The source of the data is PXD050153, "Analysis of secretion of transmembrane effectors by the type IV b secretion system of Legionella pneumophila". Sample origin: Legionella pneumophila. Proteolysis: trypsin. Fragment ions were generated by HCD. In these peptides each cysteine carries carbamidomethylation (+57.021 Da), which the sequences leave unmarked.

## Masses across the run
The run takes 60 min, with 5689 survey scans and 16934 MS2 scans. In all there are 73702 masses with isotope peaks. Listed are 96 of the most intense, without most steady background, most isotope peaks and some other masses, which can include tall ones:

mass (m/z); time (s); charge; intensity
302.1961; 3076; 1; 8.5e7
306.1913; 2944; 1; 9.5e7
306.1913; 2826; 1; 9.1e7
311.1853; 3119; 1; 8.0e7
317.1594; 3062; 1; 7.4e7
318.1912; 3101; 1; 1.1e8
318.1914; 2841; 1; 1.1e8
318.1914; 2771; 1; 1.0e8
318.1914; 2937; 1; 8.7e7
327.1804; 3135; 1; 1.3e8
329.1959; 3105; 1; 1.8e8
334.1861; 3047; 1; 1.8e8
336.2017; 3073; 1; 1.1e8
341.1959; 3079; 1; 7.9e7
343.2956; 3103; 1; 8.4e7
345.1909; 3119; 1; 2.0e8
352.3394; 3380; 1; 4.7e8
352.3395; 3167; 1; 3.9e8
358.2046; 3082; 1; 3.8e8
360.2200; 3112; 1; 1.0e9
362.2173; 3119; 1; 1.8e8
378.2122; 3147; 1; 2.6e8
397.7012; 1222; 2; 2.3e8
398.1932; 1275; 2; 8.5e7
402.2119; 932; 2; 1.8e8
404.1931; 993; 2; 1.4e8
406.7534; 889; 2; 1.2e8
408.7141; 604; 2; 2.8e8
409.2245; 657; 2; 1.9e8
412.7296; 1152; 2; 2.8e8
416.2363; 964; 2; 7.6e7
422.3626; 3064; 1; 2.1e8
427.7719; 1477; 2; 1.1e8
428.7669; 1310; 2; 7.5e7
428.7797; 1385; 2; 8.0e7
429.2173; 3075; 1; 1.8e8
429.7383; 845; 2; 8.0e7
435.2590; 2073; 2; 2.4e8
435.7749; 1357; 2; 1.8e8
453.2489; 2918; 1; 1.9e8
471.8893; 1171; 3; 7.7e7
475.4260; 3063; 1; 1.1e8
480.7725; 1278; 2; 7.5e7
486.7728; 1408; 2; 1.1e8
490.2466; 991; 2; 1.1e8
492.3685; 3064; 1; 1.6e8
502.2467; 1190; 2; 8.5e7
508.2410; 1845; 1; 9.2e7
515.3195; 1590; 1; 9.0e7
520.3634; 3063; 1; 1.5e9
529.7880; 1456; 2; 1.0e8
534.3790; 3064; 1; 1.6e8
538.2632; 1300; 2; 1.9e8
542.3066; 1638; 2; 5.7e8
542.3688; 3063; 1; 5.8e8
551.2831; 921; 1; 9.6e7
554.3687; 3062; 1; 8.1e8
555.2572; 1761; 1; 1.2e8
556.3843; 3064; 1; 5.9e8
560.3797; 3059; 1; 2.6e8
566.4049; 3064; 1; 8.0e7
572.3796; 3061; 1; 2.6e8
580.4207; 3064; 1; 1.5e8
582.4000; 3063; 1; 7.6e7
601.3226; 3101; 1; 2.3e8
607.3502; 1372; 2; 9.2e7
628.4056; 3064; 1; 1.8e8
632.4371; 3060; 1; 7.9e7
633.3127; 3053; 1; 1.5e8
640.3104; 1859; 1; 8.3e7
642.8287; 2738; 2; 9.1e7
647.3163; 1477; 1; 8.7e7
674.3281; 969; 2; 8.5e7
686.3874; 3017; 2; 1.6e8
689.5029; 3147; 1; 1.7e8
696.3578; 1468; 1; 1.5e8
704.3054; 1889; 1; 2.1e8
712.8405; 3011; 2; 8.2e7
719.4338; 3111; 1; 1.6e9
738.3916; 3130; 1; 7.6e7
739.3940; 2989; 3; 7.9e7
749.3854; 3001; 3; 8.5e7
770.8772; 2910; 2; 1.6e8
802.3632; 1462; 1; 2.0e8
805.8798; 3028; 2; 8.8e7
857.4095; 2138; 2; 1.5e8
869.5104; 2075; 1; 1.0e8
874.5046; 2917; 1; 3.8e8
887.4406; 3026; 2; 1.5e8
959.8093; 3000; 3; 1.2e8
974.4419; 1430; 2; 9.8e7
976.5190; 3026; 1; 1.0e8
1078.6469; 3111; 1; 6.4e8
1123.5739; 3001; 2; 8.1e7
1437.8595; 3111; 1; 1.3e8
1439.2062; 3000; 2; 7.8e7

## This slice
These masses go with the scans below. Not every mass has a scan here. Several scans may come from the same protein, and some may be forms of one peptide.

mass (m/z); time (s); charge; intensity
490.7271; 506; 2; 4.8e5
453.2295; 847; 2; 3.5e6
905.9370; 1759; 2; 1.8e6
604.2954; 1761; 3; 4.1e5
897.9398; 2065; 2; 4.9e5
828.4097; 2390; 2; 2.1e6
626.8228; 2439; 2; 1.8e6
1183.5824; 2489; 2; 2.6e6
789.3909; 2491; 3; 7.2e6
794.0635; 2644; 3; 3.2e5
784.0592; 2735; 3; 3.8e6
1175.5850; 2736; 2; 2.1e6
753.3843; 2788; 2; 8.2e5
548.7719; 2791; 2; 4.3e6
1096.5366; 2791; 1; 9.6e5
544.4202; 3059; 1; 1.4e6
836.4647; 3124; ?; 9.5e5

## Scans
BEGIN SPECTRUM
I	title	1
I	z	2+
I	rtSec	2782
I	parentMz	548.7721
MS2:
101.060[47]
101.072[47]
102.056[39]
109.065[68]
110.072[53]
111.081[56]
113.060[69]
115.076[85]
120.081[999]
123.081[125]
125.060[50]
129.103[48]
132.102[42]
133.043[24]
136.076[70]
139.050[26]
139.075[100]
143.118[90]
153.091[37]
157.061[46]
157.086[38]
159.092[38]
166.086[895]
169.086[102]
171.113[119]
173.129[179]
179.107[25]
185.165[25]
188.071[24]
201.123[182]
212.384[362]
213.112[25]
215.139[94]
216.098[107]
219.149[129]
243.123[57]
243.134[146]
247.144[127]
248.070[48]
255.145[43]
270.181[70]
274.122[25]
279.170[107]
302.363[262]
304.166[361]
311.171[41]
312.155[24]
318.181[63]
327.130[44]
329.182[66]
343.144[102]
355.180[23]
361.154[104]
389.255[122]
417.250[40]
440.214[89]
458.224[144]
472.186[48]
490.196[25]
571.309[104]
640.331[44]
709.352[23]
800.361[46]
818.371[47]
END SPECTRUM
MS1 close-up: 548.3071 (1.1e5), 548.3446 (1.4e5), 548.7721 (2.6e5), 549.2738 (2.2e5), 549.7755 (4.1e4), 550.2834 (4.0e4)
Putative peptide: LESQLCSLF
Confidence: firm, 99%
From: ATP-dependent zinc metalloprotease FtsH (ftsH, A0AAN5T7W4)
Matched peaks: 166.086 y1; 279.170 y2; 243.134 b2; 458.224 b4; 571.309 b5; 818.371 b7; 312.155 b3-H2O; 440.214 b4-H2O; 800.361 b7-H2O; 215.139 a2; 311.171 internal-SQL-H2O; 329.182 internal-SQL; 343.144 internal-LCS-H2O; 361.154 internal-LCS; 101.072 imm(Q); 102.056 imm(E); 120.081 imm(F); 133.043 imm(C(cam))

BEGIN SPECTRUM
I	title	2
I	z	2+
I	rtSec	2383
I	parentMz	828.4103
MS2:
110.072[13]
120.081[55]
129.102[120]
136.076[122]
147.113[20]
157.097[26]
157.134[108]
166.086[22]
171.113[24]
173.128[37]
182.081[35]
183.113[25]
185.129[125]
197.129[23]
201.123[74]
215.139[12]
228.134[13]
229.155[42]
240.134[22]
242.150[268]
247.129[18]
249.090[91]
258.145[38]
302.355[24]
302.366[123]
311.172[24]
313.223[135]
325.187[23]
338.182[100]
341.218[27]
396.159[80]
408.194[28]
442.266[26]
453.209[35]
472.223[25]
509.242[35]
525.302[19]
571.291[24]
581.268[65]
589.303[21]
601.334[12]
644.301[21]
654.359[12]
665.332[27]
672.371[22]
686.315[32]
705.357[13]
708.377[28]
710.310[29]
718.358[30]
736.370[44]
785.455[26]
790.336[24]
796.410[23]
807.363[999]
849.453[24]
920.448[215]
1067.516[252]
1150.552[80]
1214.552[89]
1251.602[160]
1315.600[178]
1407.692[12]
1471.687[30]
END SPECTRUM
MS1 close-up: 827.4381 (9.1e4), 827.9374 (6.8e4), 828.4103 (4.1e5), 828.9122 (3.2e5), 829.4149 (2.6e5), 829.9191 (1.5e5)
Putative peptide: ALGVTM(+15.99)FLPEQDRY
Confidence: firm, 99%
From: ATP-dependent zinc metalloprotease FtsH (ftsH, A0AAN5T7W4)
Matched peaks: 182.081 y1; 338.182 y2; 453.209 y3; 581.268 y4; 710.310 y5; 807.363 y6; 920.448 y7; 1067.516 y8; 1214.552 y9; 1315.600 y10; 1471.687 y12; 185.129 b2; 242.150 b3; 341.218 b4; 442.266 b5; 589.303 b6; 736.370 b7; 849.453 b8; 790.336 y6-NH3; 1150.552 y9-CH4SO; 1251.602 y10-CH4SO; 1407.692 y12-CH4SO; 525.302 b6-CH4SO; 571.291 b6-H2O; 672.371 b7-CH4SO; 718.358 b7-H2O; 785.455 b8-CH4SO; 157.134 a2; 313.223 a4; 708.377 a7; 796.410 prec-CH4SO²⁺; 129.102 internal-GV-CO; 157.097 internal-GV; 171.113 internal-LG; 173.128 internal-VT-CO; 183.113 internal-VT-H2O; 201.123 internal-VT; 240.134 internal-GVT-H2O; 249.090 internal-TM(+15.99); 258.145 internal-GVT; 396.159 internal-TM(+15.99)F; 408.194 internal-M(+15.99)FL; 509.242 internal-TM(+15.99)FL; 120.081 imm(F); 136.076 imm(Y)

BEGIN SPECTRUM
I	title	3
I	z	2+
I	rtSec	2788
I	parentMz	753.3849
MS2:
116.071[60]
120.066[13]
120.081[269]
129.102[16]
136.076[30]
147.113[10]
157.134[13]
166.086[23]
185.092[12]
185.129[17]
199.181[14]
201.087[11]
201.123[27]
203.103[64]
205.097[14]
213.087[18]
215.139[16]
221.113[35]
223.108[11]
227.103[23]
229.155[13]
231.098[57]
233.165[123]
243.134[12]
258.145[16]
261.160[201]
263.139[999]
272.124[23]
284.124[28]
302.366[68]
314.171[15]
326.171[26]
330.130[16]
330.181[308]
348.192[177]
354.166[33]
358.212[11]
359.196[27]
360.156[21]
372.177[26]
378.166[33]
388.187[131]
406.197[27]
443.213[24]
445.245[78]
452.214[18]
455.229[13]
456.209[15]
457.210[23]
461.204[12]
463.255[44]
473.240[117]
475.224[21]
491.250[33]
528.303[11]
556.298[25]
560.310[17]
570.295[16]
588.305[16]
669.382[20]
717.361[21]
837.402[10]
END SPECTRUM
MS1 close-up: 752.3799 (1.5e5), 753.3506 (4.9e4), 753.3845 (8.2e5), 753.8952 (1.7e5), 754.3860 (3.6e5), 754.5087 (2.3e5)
Putative peptide: IAEELIFGPESVTT
Confidence: fair, 75%
From: ATP-dependent zinc metalloprotease FtsH (ftsH, A0AAN5T7W4), if the peptide is right
Matched peaks: 120.066 y1; 221.113 y2; 837.402 y8; 185.129 b2; 314.171 b3; 443.213 b4; 556.298 b5; 669.382 b6; 203.103 y2-H2O; 157.134 a2; 528.303 a5; 120.081 imm(F)

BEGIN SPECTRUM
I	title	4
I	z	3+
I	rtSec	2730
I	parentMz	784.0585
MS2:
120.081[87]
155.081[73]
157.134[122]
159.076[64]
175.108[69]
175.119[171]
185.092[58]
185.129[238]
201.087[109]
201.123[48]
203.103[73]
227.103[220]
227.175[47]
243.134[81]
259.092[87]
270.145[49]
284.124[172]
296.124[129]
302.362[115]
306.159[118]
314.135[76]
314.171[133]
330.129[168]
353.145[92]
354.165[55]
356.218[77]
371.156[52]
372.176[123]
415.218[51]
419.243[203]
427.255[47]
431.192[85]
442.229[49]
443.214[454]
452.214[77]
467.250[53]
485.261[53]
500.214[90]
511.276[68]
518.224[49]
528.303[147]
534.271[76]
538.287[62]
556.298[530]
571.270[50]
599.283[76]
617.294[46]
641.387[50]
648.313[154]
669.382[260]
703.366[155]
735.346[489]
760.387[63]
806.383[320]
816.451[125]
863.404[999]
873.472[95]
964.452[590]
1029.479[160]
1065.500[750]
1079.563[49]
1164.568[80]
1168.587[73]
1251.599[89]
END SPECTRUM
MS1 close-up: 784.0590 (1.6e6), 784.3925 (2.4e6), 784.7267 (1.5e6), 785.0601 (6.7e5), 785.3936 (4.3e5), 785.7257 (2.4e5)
Putative peptide: IAEELIFGPESVTTGASNDIMR
Confidence: firm, 99%
From: ATP-dependent zinc metalloprotease FtsH (ftsH, A0AAN5T7W4)
Matched peaks: 175.119 y1; 306.159 y2; 419.243 y3; 534.271 y4; 648.313 y5; 735.346 y6; 806.383 y7; 863.404 y8; 964.452 y9; 1065.500 y10; 1164.568 y11; 1251.599 y12; 185.129 b2; 314.171 b3; 443.214 b4; 556.298 b5; 669.382 b6; 816.451 b7; 873.472 b8; 617.294 y12-H2O²⁺; 538.287 b5-H2O; 1168.587 b11-H2O; 157.134 a2; 415.218 a4; 528.303 a5; 641.387 a6; 155.081 internal-GP; 159.076 internal-TG; 175.108 internal-TT-CO; 185.092 internal-TT-H2O; 201.087 internal-AE; 201.123 internal-VT; 203.103 internal-TT; 227.103 internal-PE; 227.175 internal-LI; 243.134 internal-EL; 259.092 internal-EE; 284.124 internal-GPE; 296.124 internal-PES-H2O; 314.135 internal-PES; 330.129 internal-AEE; 354.165 internal-EEL-H2O; 356.218 internal-ELI; 371.156 internal-GPES; 372.176 internal-EEL; 431.192 internal-FGPE; 485.261 internal-EELI; 120.081 imm(F)

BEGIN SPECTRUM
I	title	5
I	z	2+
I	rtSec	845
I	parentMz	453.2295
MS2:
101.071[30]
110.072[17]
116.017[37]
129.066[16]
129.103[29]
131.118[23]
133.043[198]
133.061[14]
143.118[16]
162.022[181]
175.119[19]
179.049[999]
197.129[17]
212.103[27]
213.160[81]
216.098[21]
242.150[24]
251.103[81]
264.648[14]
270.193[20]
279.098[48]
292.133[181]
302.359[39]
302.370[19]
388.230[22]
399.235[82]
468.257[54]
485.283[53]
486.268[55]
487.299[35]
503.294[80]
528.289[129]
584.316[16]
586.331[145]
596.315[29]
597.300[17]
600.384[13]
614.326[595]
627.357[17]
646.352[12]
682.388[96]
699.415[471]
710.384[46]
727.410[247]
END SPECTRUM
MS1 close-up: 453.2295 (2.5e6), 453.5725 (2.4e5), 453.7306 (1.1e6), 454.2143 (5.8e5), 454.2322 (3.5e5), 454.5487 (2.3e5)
Putative peptide: RLESQLC
Confidence: firm, 98%
From: ATP-dependent zinc metalloprotease FtsH (ftsH, A0AAN5T7W4)
Matched peaks: 179.049 y1; 292.133 y2; 270.193 b2; 399.235 b3; 486.268 b4; 614.326 b5; 727.410 b6; 468.257 b4-H2O; 596.315 b5-H2O; 597.300 b5-NH3; 710.384 b6-NH3; 586.331 a5; 699.415 a6; 216.098 internal-SQ; 242.150 internal-QL; 101.071 imm(Q); 133.043 imm(C(cam))

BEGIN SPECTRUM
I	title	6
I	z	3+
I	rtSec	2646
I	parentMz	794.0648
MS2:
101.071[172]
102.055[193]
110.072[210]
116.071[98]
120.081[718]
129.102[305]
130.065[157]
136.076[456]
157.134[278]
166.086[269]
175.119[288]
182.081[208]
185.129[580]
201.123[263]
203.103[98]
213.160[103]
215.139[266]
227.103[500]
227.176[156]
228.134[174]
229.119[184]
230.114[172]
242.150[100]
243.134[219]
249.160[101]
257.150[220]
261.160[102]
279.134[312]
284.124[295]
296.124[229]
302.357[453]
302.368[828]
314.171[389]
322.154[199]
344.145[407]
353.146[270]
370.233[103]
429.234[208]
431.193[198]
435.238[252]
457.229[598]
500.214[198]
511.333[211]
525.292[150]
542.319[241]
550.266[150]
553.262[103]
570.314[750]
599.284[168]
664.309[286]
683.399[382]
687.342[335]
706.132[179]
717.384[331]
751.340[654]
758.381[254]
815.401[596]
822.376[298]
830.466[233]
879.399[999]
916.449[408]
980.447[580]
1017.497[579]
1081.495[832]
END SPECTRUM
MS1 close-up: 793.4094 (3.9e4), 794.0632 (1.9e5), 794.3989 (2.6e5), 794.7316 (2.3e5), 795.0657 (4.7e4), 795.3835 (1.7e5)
Against scan 4, this peptide measures about 30.02 Da heavier. The peaks in common include scan 4's b2, b3 and y1.
Putative peptide: IAEE(+14.02)LIFGPESVTTGASNDIM(+15.99)R
Confidence: good, 85%
Runners-up: IAE(+14.02)ELIFGPESVTTGASNDIM(+15.99)R (speculative, 5%)
From: ATP-dependent zinc metalloprotease FtsH (ftsH, A0AAN5T7W4)
Matched peaks (best match): 175.119 y1; 322.154 y2; 435.238 y3; 550.266 y4; 664.309 y5; 751.340 y6; 822.376 y7; 879.399 y8; 980.447 y9; 1081.495 y10; 185.129 b2; 314.171 b3; 457.229 b4; 570.314 b5; 683.399 b6; 830.466 b7; 687.342 y6-CH4SO; 758.381 y7-CH4SO; 815.401 y8-CH4SO; 431.193 y8-H2O²⁺; 916.449 y9-CH4SO; 1017.497 y10-CH4SO; 157.134 a2; 429.234 a4; 542.319 a5; 201.123 internal-VT; 203.103 internal-TT; 227.103 internal-PE; 227.176 internal-LI; 229.119 internal-DI; 230.114 internal-TGA; 257.150 internal-E(+14.02)L; 261.160 internal-IF; 284.124 internal-GPE; 344.145 internal-AEE(+14.02); 370.233 internal-E(+14.02)LI; 102.055 imm(E); 120.081 imm(F)

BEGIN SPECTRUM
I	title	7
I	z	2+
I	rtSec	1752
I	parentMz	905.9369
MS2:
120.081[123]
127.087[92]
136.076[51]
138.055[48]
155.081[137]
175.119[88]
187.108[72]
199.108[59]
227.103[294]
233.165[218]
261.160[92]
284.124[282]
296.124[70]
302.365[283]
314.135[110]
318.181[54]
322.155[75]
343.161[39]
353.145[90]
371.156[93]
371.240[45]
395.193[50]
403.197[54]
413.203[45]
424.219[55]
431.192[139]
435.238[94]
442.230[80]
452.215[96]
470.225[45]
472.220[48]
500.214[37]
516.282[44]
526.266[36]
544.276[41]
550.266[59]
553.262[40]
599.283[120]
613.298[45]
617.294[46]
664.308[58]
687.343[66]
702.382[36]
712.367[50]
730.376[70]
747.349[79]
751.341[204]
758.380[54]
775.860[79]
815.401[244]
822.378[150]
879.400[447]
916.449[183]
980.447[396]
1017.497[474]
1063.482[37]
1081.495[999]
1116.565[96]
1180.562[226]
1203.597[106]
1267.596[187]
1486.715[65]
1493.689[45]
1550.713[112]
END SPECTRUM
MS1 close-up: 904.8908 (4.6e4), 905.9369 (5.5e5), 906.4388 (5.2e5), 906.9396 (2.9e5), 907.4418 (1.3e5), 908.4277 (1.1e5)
Relative to scan 6, the neutral mass is about 569.31 Da lighter. The peaks in common include that scan's y3, y4, y5, y6, y7, y8, y9 and y10. Shifted by that mass: scan 6's b7 to 261.160 (b2 here).
Putative peptide: IFGPESVTTGASNDIM(+15.99)R
Confidence: firm, 99%
From: ATP-dependent zinc metalloprotease FtsH (ftsH, A0AAN5T7W4)
Matched peaks: 175.119 y1; 322.155 y2; 435.238 y3; 550.266 y4; 664.308 y5; 751.341 y6; 822.378 y7; 879.400 y8; 980.447 y9; 1081.495 y10; 1180.562 y11; 1267.596 y12; 1493.689 y14; 747.349 y14²⁺; 1550.713 y15; 775.860 y15²⁺; 261.160 b2; 318.181 b3; 544.276 b5; 730.376 b7; 371.240 y3-CH4SO; 687.343 y6-CH4SO; 758.380 y7-CH4SO; 815.401 y8-CH4SO; 916.449 y9-CH4SO; 1017.497 y10-CH4SO; 1063.482 y10-H2O; 1116.565 y11-CH4SO; 1203.597 y12-CH4SO; 1486.715 y15-CH4SO; 526.266 b5-H2O; 613.298 b6-H2O; 712.367 b7-H2O; 233.165 a2; 516.282 a5; 702.382 a7; 127.087 internal-GP-CO; 155.081 internal-GP; 187.108 internal-SV; 199.108 internal-PE-CO; 227.103 internal-PE; 284.124 internal-GPE; 296.124 internal-PES-H2O; 314.135 internal-PES; 343.161 internal-NDI; 371.156 internal-GPES; 413.203 internal-PESV; 431.192 internal-FGPE; 120.081 imm(F)

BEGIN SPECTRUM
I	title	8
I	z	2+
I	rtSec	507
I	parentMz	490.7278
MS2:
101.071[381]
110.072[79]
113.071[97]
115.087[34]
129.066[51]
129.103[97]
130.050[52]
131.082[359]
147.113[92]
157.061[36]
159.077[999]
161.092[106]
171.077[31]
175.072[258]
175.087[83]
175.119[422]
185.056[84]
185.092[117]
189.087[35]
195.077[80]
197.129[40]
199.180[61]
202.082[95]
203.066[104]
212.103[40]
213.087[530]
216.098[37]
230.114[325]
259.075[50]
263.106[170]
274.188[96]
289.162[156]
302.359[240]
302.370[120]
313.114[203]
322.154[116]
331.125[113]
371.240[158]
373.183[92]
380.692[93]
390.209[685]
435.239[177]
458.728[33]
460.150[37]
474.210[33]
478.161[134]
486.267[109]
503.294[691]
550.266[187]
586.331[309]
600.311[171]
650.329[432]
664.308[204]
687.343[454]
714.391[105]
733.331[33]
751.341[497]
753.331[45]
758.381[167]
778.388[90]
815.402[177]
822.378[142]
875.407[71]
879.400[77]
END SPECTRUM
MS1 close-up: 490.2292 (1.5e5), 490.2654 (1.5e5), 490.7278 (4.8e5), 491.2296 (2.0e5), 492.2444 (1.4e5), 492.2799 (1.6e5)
Relative to scan 7, the neutral mass is about 830.42 Da lighter. Recurring here: that scan's y1, y2, y3, y4, y5, y6, y7 and y8.
Putative peptide: TGASNDIM(+15.99)R
Confidence: firm, 99%
From: ATP-dependent zinc metalloprotease FtsH (ftsH, A0AAN5T7W4)
Matched peaks: 175.119 y1; 322.154 y2; 435.239 y3; 550.266 y4; 664.308 y5; 751.341 y6; 822.378 y7; 879.400 y8; 159.077 b2; 230.114 b3; 371.240 y3-CH4SO; 486.267 y4-CH4SO; 600.311 y5-CH4SO; 687.343 y6-CH4SO; 733.331 y6-H2O; 758.381 y7-CH4SO; 815.402 y8-CH4SO; 212.103 b3-H2O; 131.082 a2; 458.728 prec-CH4SO²⁺; 216.098 internal-GAS

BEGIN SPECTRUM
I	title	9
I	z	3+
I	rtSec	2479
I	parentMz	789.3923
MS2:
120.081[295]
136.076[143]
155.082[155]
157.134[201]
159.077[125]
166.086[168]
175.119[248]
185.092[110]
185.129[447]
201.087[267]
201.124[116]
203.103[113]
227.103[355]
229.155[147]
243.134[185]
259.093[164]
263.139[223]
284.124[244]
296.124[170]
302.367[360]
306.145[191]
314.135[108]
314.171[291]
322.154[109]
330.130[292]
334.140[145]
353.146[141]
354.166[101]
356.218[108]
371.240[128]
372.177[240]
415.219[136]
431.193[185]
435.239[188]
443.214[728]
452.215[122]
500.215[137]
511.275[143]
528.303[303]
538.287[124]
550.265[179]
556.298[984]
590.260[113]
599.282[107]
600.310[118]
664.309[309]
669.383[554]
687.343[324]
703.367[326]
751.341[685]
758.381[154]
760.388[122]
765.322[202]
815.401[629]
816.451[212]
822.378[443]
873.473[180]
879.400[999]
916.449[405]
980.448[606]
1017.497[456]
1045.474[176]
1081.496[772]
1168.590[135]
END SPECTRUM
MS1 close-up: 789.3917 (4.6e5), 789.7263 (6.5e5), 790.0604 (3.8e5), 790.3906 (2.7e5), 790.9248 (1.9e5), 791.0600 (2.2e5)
Relative to scan 6, the neutral mass is about 14.02 Da lighter. Recurring here: scan 6's y3, y4, y5, y6, y7, y8, y9 and y10. Moved by the same mass: scan 6's b4 to 443.214, b5 to 556.298, b6 to 669.383, b7 to 816.451.
Putative peptide: IAEELIFGPESVTTGASNDIM(+15.99)R
Confidence: firm, 99%
From: ATP-dependent zinc metalloprotease FtsH (ftsH, A0AAN5T7W4)
Matched peaks: 175.119 y1; 322.154 y2; 435.239 y3; 550.265 y4; 664.309 y5; 751.341 y6; 822.378 y7; 879.400 y8; 980.448 y9; 1081.496 y10; 185.129 b2; 314.171 b3; 443.214 b4; 556.298 b5; 669.383 b6; 816.451 b7; 873.473 b8; 371.240 y3-CH4SO; 600.310 y5-CH4SO; 687.343 y6-CH4SO; 758.381 y7-CH4SO; 815.401 y8-CH4SO; 916.449 y9-CH4SO; 1017.497 y10-CH4SO; 538.287 b5-H2O; 1168.590 b11-H2O; 157.134 a2; 415.219 a4; 528.303 a5; 155.082 internal-GP; 159.077 internal-TG; 185.092 internal-TT-H2O; 201.087 internal-AE; 201.124 internal-VT; 203.103 internal-TT; 227.103 internal-PE; 243.134 internal-EL; 259.093 internal-EE; 284.124 internal-GPE; 296.124 internal-PES-H2O; 314.135 internal-PES; 330.130 internal-AEE; 354.166 internal-EEL-H2O; 356.218 internal-ELI; 372.177 internal-EEL; 431.193 internal-FGPE; 120.081 imm(F)

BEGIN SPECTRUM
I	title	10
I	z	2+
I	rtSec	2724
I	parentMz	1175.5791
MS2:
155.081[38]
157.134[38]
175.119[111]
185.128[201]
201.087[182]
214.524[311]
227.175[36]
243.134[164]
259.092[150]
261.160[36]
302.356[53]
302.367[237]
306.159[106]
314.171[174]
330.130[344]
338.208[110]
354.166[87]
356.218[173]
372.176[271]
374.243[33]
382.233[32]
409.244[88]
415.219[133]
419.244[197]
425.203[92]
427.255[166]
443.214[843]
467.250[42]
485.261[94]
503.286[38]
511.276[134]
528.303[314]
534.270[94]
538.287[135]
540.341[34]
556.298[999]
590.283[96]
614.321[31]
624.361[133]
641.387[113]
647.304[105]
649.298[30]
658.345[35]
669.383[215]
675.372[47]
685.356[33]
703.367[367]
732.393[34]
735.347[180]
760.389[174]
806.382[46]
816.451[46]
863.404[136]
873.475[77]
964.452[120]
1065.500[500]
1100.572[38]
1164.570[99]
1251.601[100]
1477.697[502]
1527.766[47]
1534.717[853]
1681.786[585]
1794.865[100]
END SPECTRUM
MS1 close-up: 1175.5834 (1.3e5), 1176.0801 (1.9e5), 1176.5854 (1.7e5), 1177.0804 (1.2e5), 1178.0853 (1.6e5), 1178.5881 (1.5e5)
Same neutral mass as scan 4, in a different charge state and at about the same time. Shared peaks include that scan's y4, y6, y7, y8, y9, y10, y11 and y12.
Putative peptide: IAEELIFGPESVTTGASNDIMR
Confidence: good, 90%
From: ATP-dependent zinc metalloprotease FtsH (ftsH, A0AAN5T7W4)
Matched peaks: 175.119 y1; 306.159 y2; 419.244 y3; 534.270 y4; 735.347 y6; 806.382 y7; 863.404 y8; 964.452 y9; 1065.500 y10; 1164.570 y11; 1251.601 y12; 1477.697 y14; 1534.717 y15; 1681.786 y16; 1794.865 y17; 185.128 b2; 314.171 b3; 443.214 b4; 556.298 b5; 669.383 b6; 816.451 b7; 873.475 b8; 425.203 b4-H2O; 538.287 b5-H2O; 157.134 a2; 415.219 a4; 528.303 a5; 641.387 a6; 155.081 internal-GP; 201.087 internal-AE; 227.175 internal-LI; 243.134 internal-EL; 259.092 internal-EE; 261.160 internal-IF; 330.130 internal-AEE; 338.208 internal-ELI-H2O; 354.166 internal-EEL-H2O; 356.218 internal-ELI; 372.176 internal-EEL; 374.243 internal-LIF; 485.261 internal-EELI; 503.286 internal-ELIF

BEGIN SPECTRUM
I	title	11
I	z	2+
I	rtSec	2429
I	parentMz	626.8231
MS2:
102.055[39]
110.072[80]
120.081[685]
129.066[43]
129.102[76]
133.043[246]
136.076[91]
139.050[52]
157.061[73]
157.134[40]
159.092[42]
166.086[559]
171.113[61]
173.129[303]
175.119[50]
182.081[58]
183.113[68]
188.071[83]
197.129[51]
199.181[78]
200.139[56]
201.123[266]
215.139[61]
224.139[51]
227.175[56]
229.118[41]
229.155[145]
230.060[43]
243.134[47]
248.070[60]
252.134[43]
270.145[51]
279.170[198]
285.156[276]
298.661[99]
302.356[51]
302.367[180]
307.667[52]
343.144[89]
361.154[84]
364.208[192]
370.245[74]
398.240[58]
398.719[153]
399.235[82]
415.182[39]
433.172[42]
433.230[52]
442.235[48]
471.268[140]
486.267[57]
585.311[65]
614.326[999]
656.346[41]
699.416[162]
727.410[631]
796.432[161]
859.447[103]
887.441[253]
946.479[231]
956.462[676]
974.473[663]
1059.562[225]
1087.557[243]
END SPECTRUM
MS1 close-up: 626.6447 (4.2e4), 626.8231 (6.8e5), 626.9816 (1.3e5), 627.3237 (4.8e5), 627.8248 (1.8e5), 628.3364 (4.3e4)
Compared with scan 1, this peptide measures about 156.10 Da heavier. The peaks in common include that scan's y1 and y2. Shifted by that mass: that scan's b2 to 399.235 (b3 here), b4 to 614.326 (b5 here), b5 to 727.410 (b6 here), b7 to 974.473 (b8 here).
Putative peptide: RLESQLCSLF
Confidence: firm, 99%
From: ATP-dependent zinc metalloprotease FtsH (ftsH, A0AAN5T7W4)
Matched peaks: 166.086 y1; 279.170 y2; 399.235 b3; 486.267 b4; 614.326 b5; 307.667 b5²⁺; 727.410 b6; 364.208 b6²⁺; 887.441 b7; 974.473 b8; 1087.557 b9; 298.661 b5-H2O²⁺; 956.462 b8-H2O; 699.416 a6; 859.447 a7; 946.479 a8; 1059.562 a9; 173.129 internal-SL-CO; 183.113 internal-SL-H2O; 201.123 internal-SL; 215.139 internal-LE-CO; 230.060 internal-CS-H2O; 243.134 internal-LE; 248.070 internal-CS; 343.144 internal-LCS-H2O; 361.154 internal-LCS; 102.055 imm(E); 120.081 imm(F); 133.043 imm(C(cam))

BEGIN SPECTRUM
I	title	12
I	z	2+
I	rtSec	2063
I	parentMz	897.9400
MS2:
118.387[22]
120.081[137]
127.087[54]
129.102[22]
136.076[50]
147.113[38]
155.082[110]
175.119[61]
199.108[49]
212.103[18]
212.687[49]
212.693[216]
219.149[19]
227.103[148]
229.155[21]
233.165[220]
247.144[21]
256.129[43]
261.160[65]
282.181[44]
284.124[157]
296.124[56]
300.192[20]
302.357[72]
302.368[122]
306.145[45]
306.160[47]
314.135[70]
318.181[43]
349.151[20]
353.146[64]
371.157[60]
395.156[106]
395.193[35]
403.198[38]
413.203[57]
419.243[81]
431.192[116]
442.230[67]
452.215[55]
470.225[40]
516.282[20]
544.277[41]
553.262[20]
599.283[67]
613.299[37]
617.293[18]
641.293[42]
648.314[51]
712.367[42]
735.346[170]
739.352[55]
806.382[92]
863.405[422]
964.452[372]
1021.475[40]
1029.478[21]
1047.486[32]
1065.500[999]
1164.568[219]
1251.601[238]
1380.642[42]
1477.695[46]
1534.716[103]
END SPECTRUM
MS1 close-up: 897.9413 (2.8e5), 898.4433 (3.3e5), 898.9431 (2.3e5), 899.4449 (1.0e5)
Relative to scan 7, the neutral mass is about 15.99 Da lighter. Recurring here: scan 7's b2, b3, b5 and y1. Moved by the same mass: that scan's y2 to 306.160, y3 to 419.243, y5 to 648.314, y6 to 735.346, y7 to 806.382.
Putative peptide: IFGPESVTTGASNDIMR
Confidence: firm, 99%
From: ATP-dependent zinc metalloprotease FtsH (ftsH, A0AAN5T7W4)
Matched peaks: 175.119 y1; 306.160 y2; 419.243 y3; 648.314 y5; 735.346 y6; 806.382 y7; 863.405 y8; 964.452 y9; 1065.500 y10; 1164.568 y11; 1251.601 y12; 1380.642 y13; 1477.695 y14; 739.352 y14²⁺; 1534.716 y15; 261.160 b2; 318.181 b3; 544.277 b5; 1047.486 y10-H2O; 617.293 y12-H2O²⁺; 613.299 b6-H2O; 712.367 b7-H2O; 233.165 a2; 516.282 a5; 127.087 internal-GP-CO; 155.082 internal-GP; 199.108 internal-PE-CO; 227.103 internal-PE; 284.124 internal-GPE; 296.124 internal-PES-H2O; 314.135 internal-PES; 371.157 internal-GPES; 413.203 internal-PESV; 431.192 internal-FGPE; 120.081 imm(F)

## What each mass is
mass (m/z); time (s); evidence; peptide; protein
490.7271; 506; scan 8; TGASNDIM(+15.99)R; ftsH
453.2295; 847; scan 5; RLESQLC; ftsH
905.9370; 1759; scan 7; IFGPESVTTGASNDIM(+15.99)R; ftsH
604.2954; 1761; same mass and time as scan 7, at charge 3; IFGPESVTTGASNDIM(+15.99)R; ftsH
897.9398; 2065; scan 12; IFGPESVTTGASNDIMR; ftsH
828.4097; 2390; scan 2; ALGVTM(+15.99)FLPEQDRY; ftsH
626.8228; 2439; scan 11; RLESQLCSLF; ftsH
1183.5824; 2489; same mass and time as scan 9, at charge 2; IAEELIFGPESVTTGASNDIM(+15.99)R; ftsH
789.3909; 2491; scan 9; IAEELIFGPESVTTGASNDIM(+15.99)R; ftsH
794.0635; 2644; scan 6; IAEE(+14.02)LIFGPESVTTGASNDIM(+15.99)R (site uncertain); ftsH
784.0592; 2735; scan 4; IAEELIFGPESVTTGASNDIMR; ftsH
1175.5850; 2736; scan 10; IAEELIFGPESVTTGASNDIMR; ftsH
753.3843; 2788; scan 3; IAEELIFGPESVTT (uncertain); ftsH, if the peptide is right
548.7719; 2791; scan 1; LESQLCSLF; ftsH
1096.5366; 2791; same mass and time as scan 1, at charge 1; LESQLCSLF; ftsH
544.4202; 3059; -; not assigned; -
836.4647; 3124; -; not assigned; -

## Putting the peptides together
- Scans 1, 2, 4, 5, 6, 7, 8, 9, 10, 11 and 12: 7 peptides of ATP-dependent zinc metalloprotease FtsH (ftsH, A0AAN5T7W4). These scans cover residues 446-459, 465-474 and 478-499 of its 639 residues. Scan 3 may belong here too.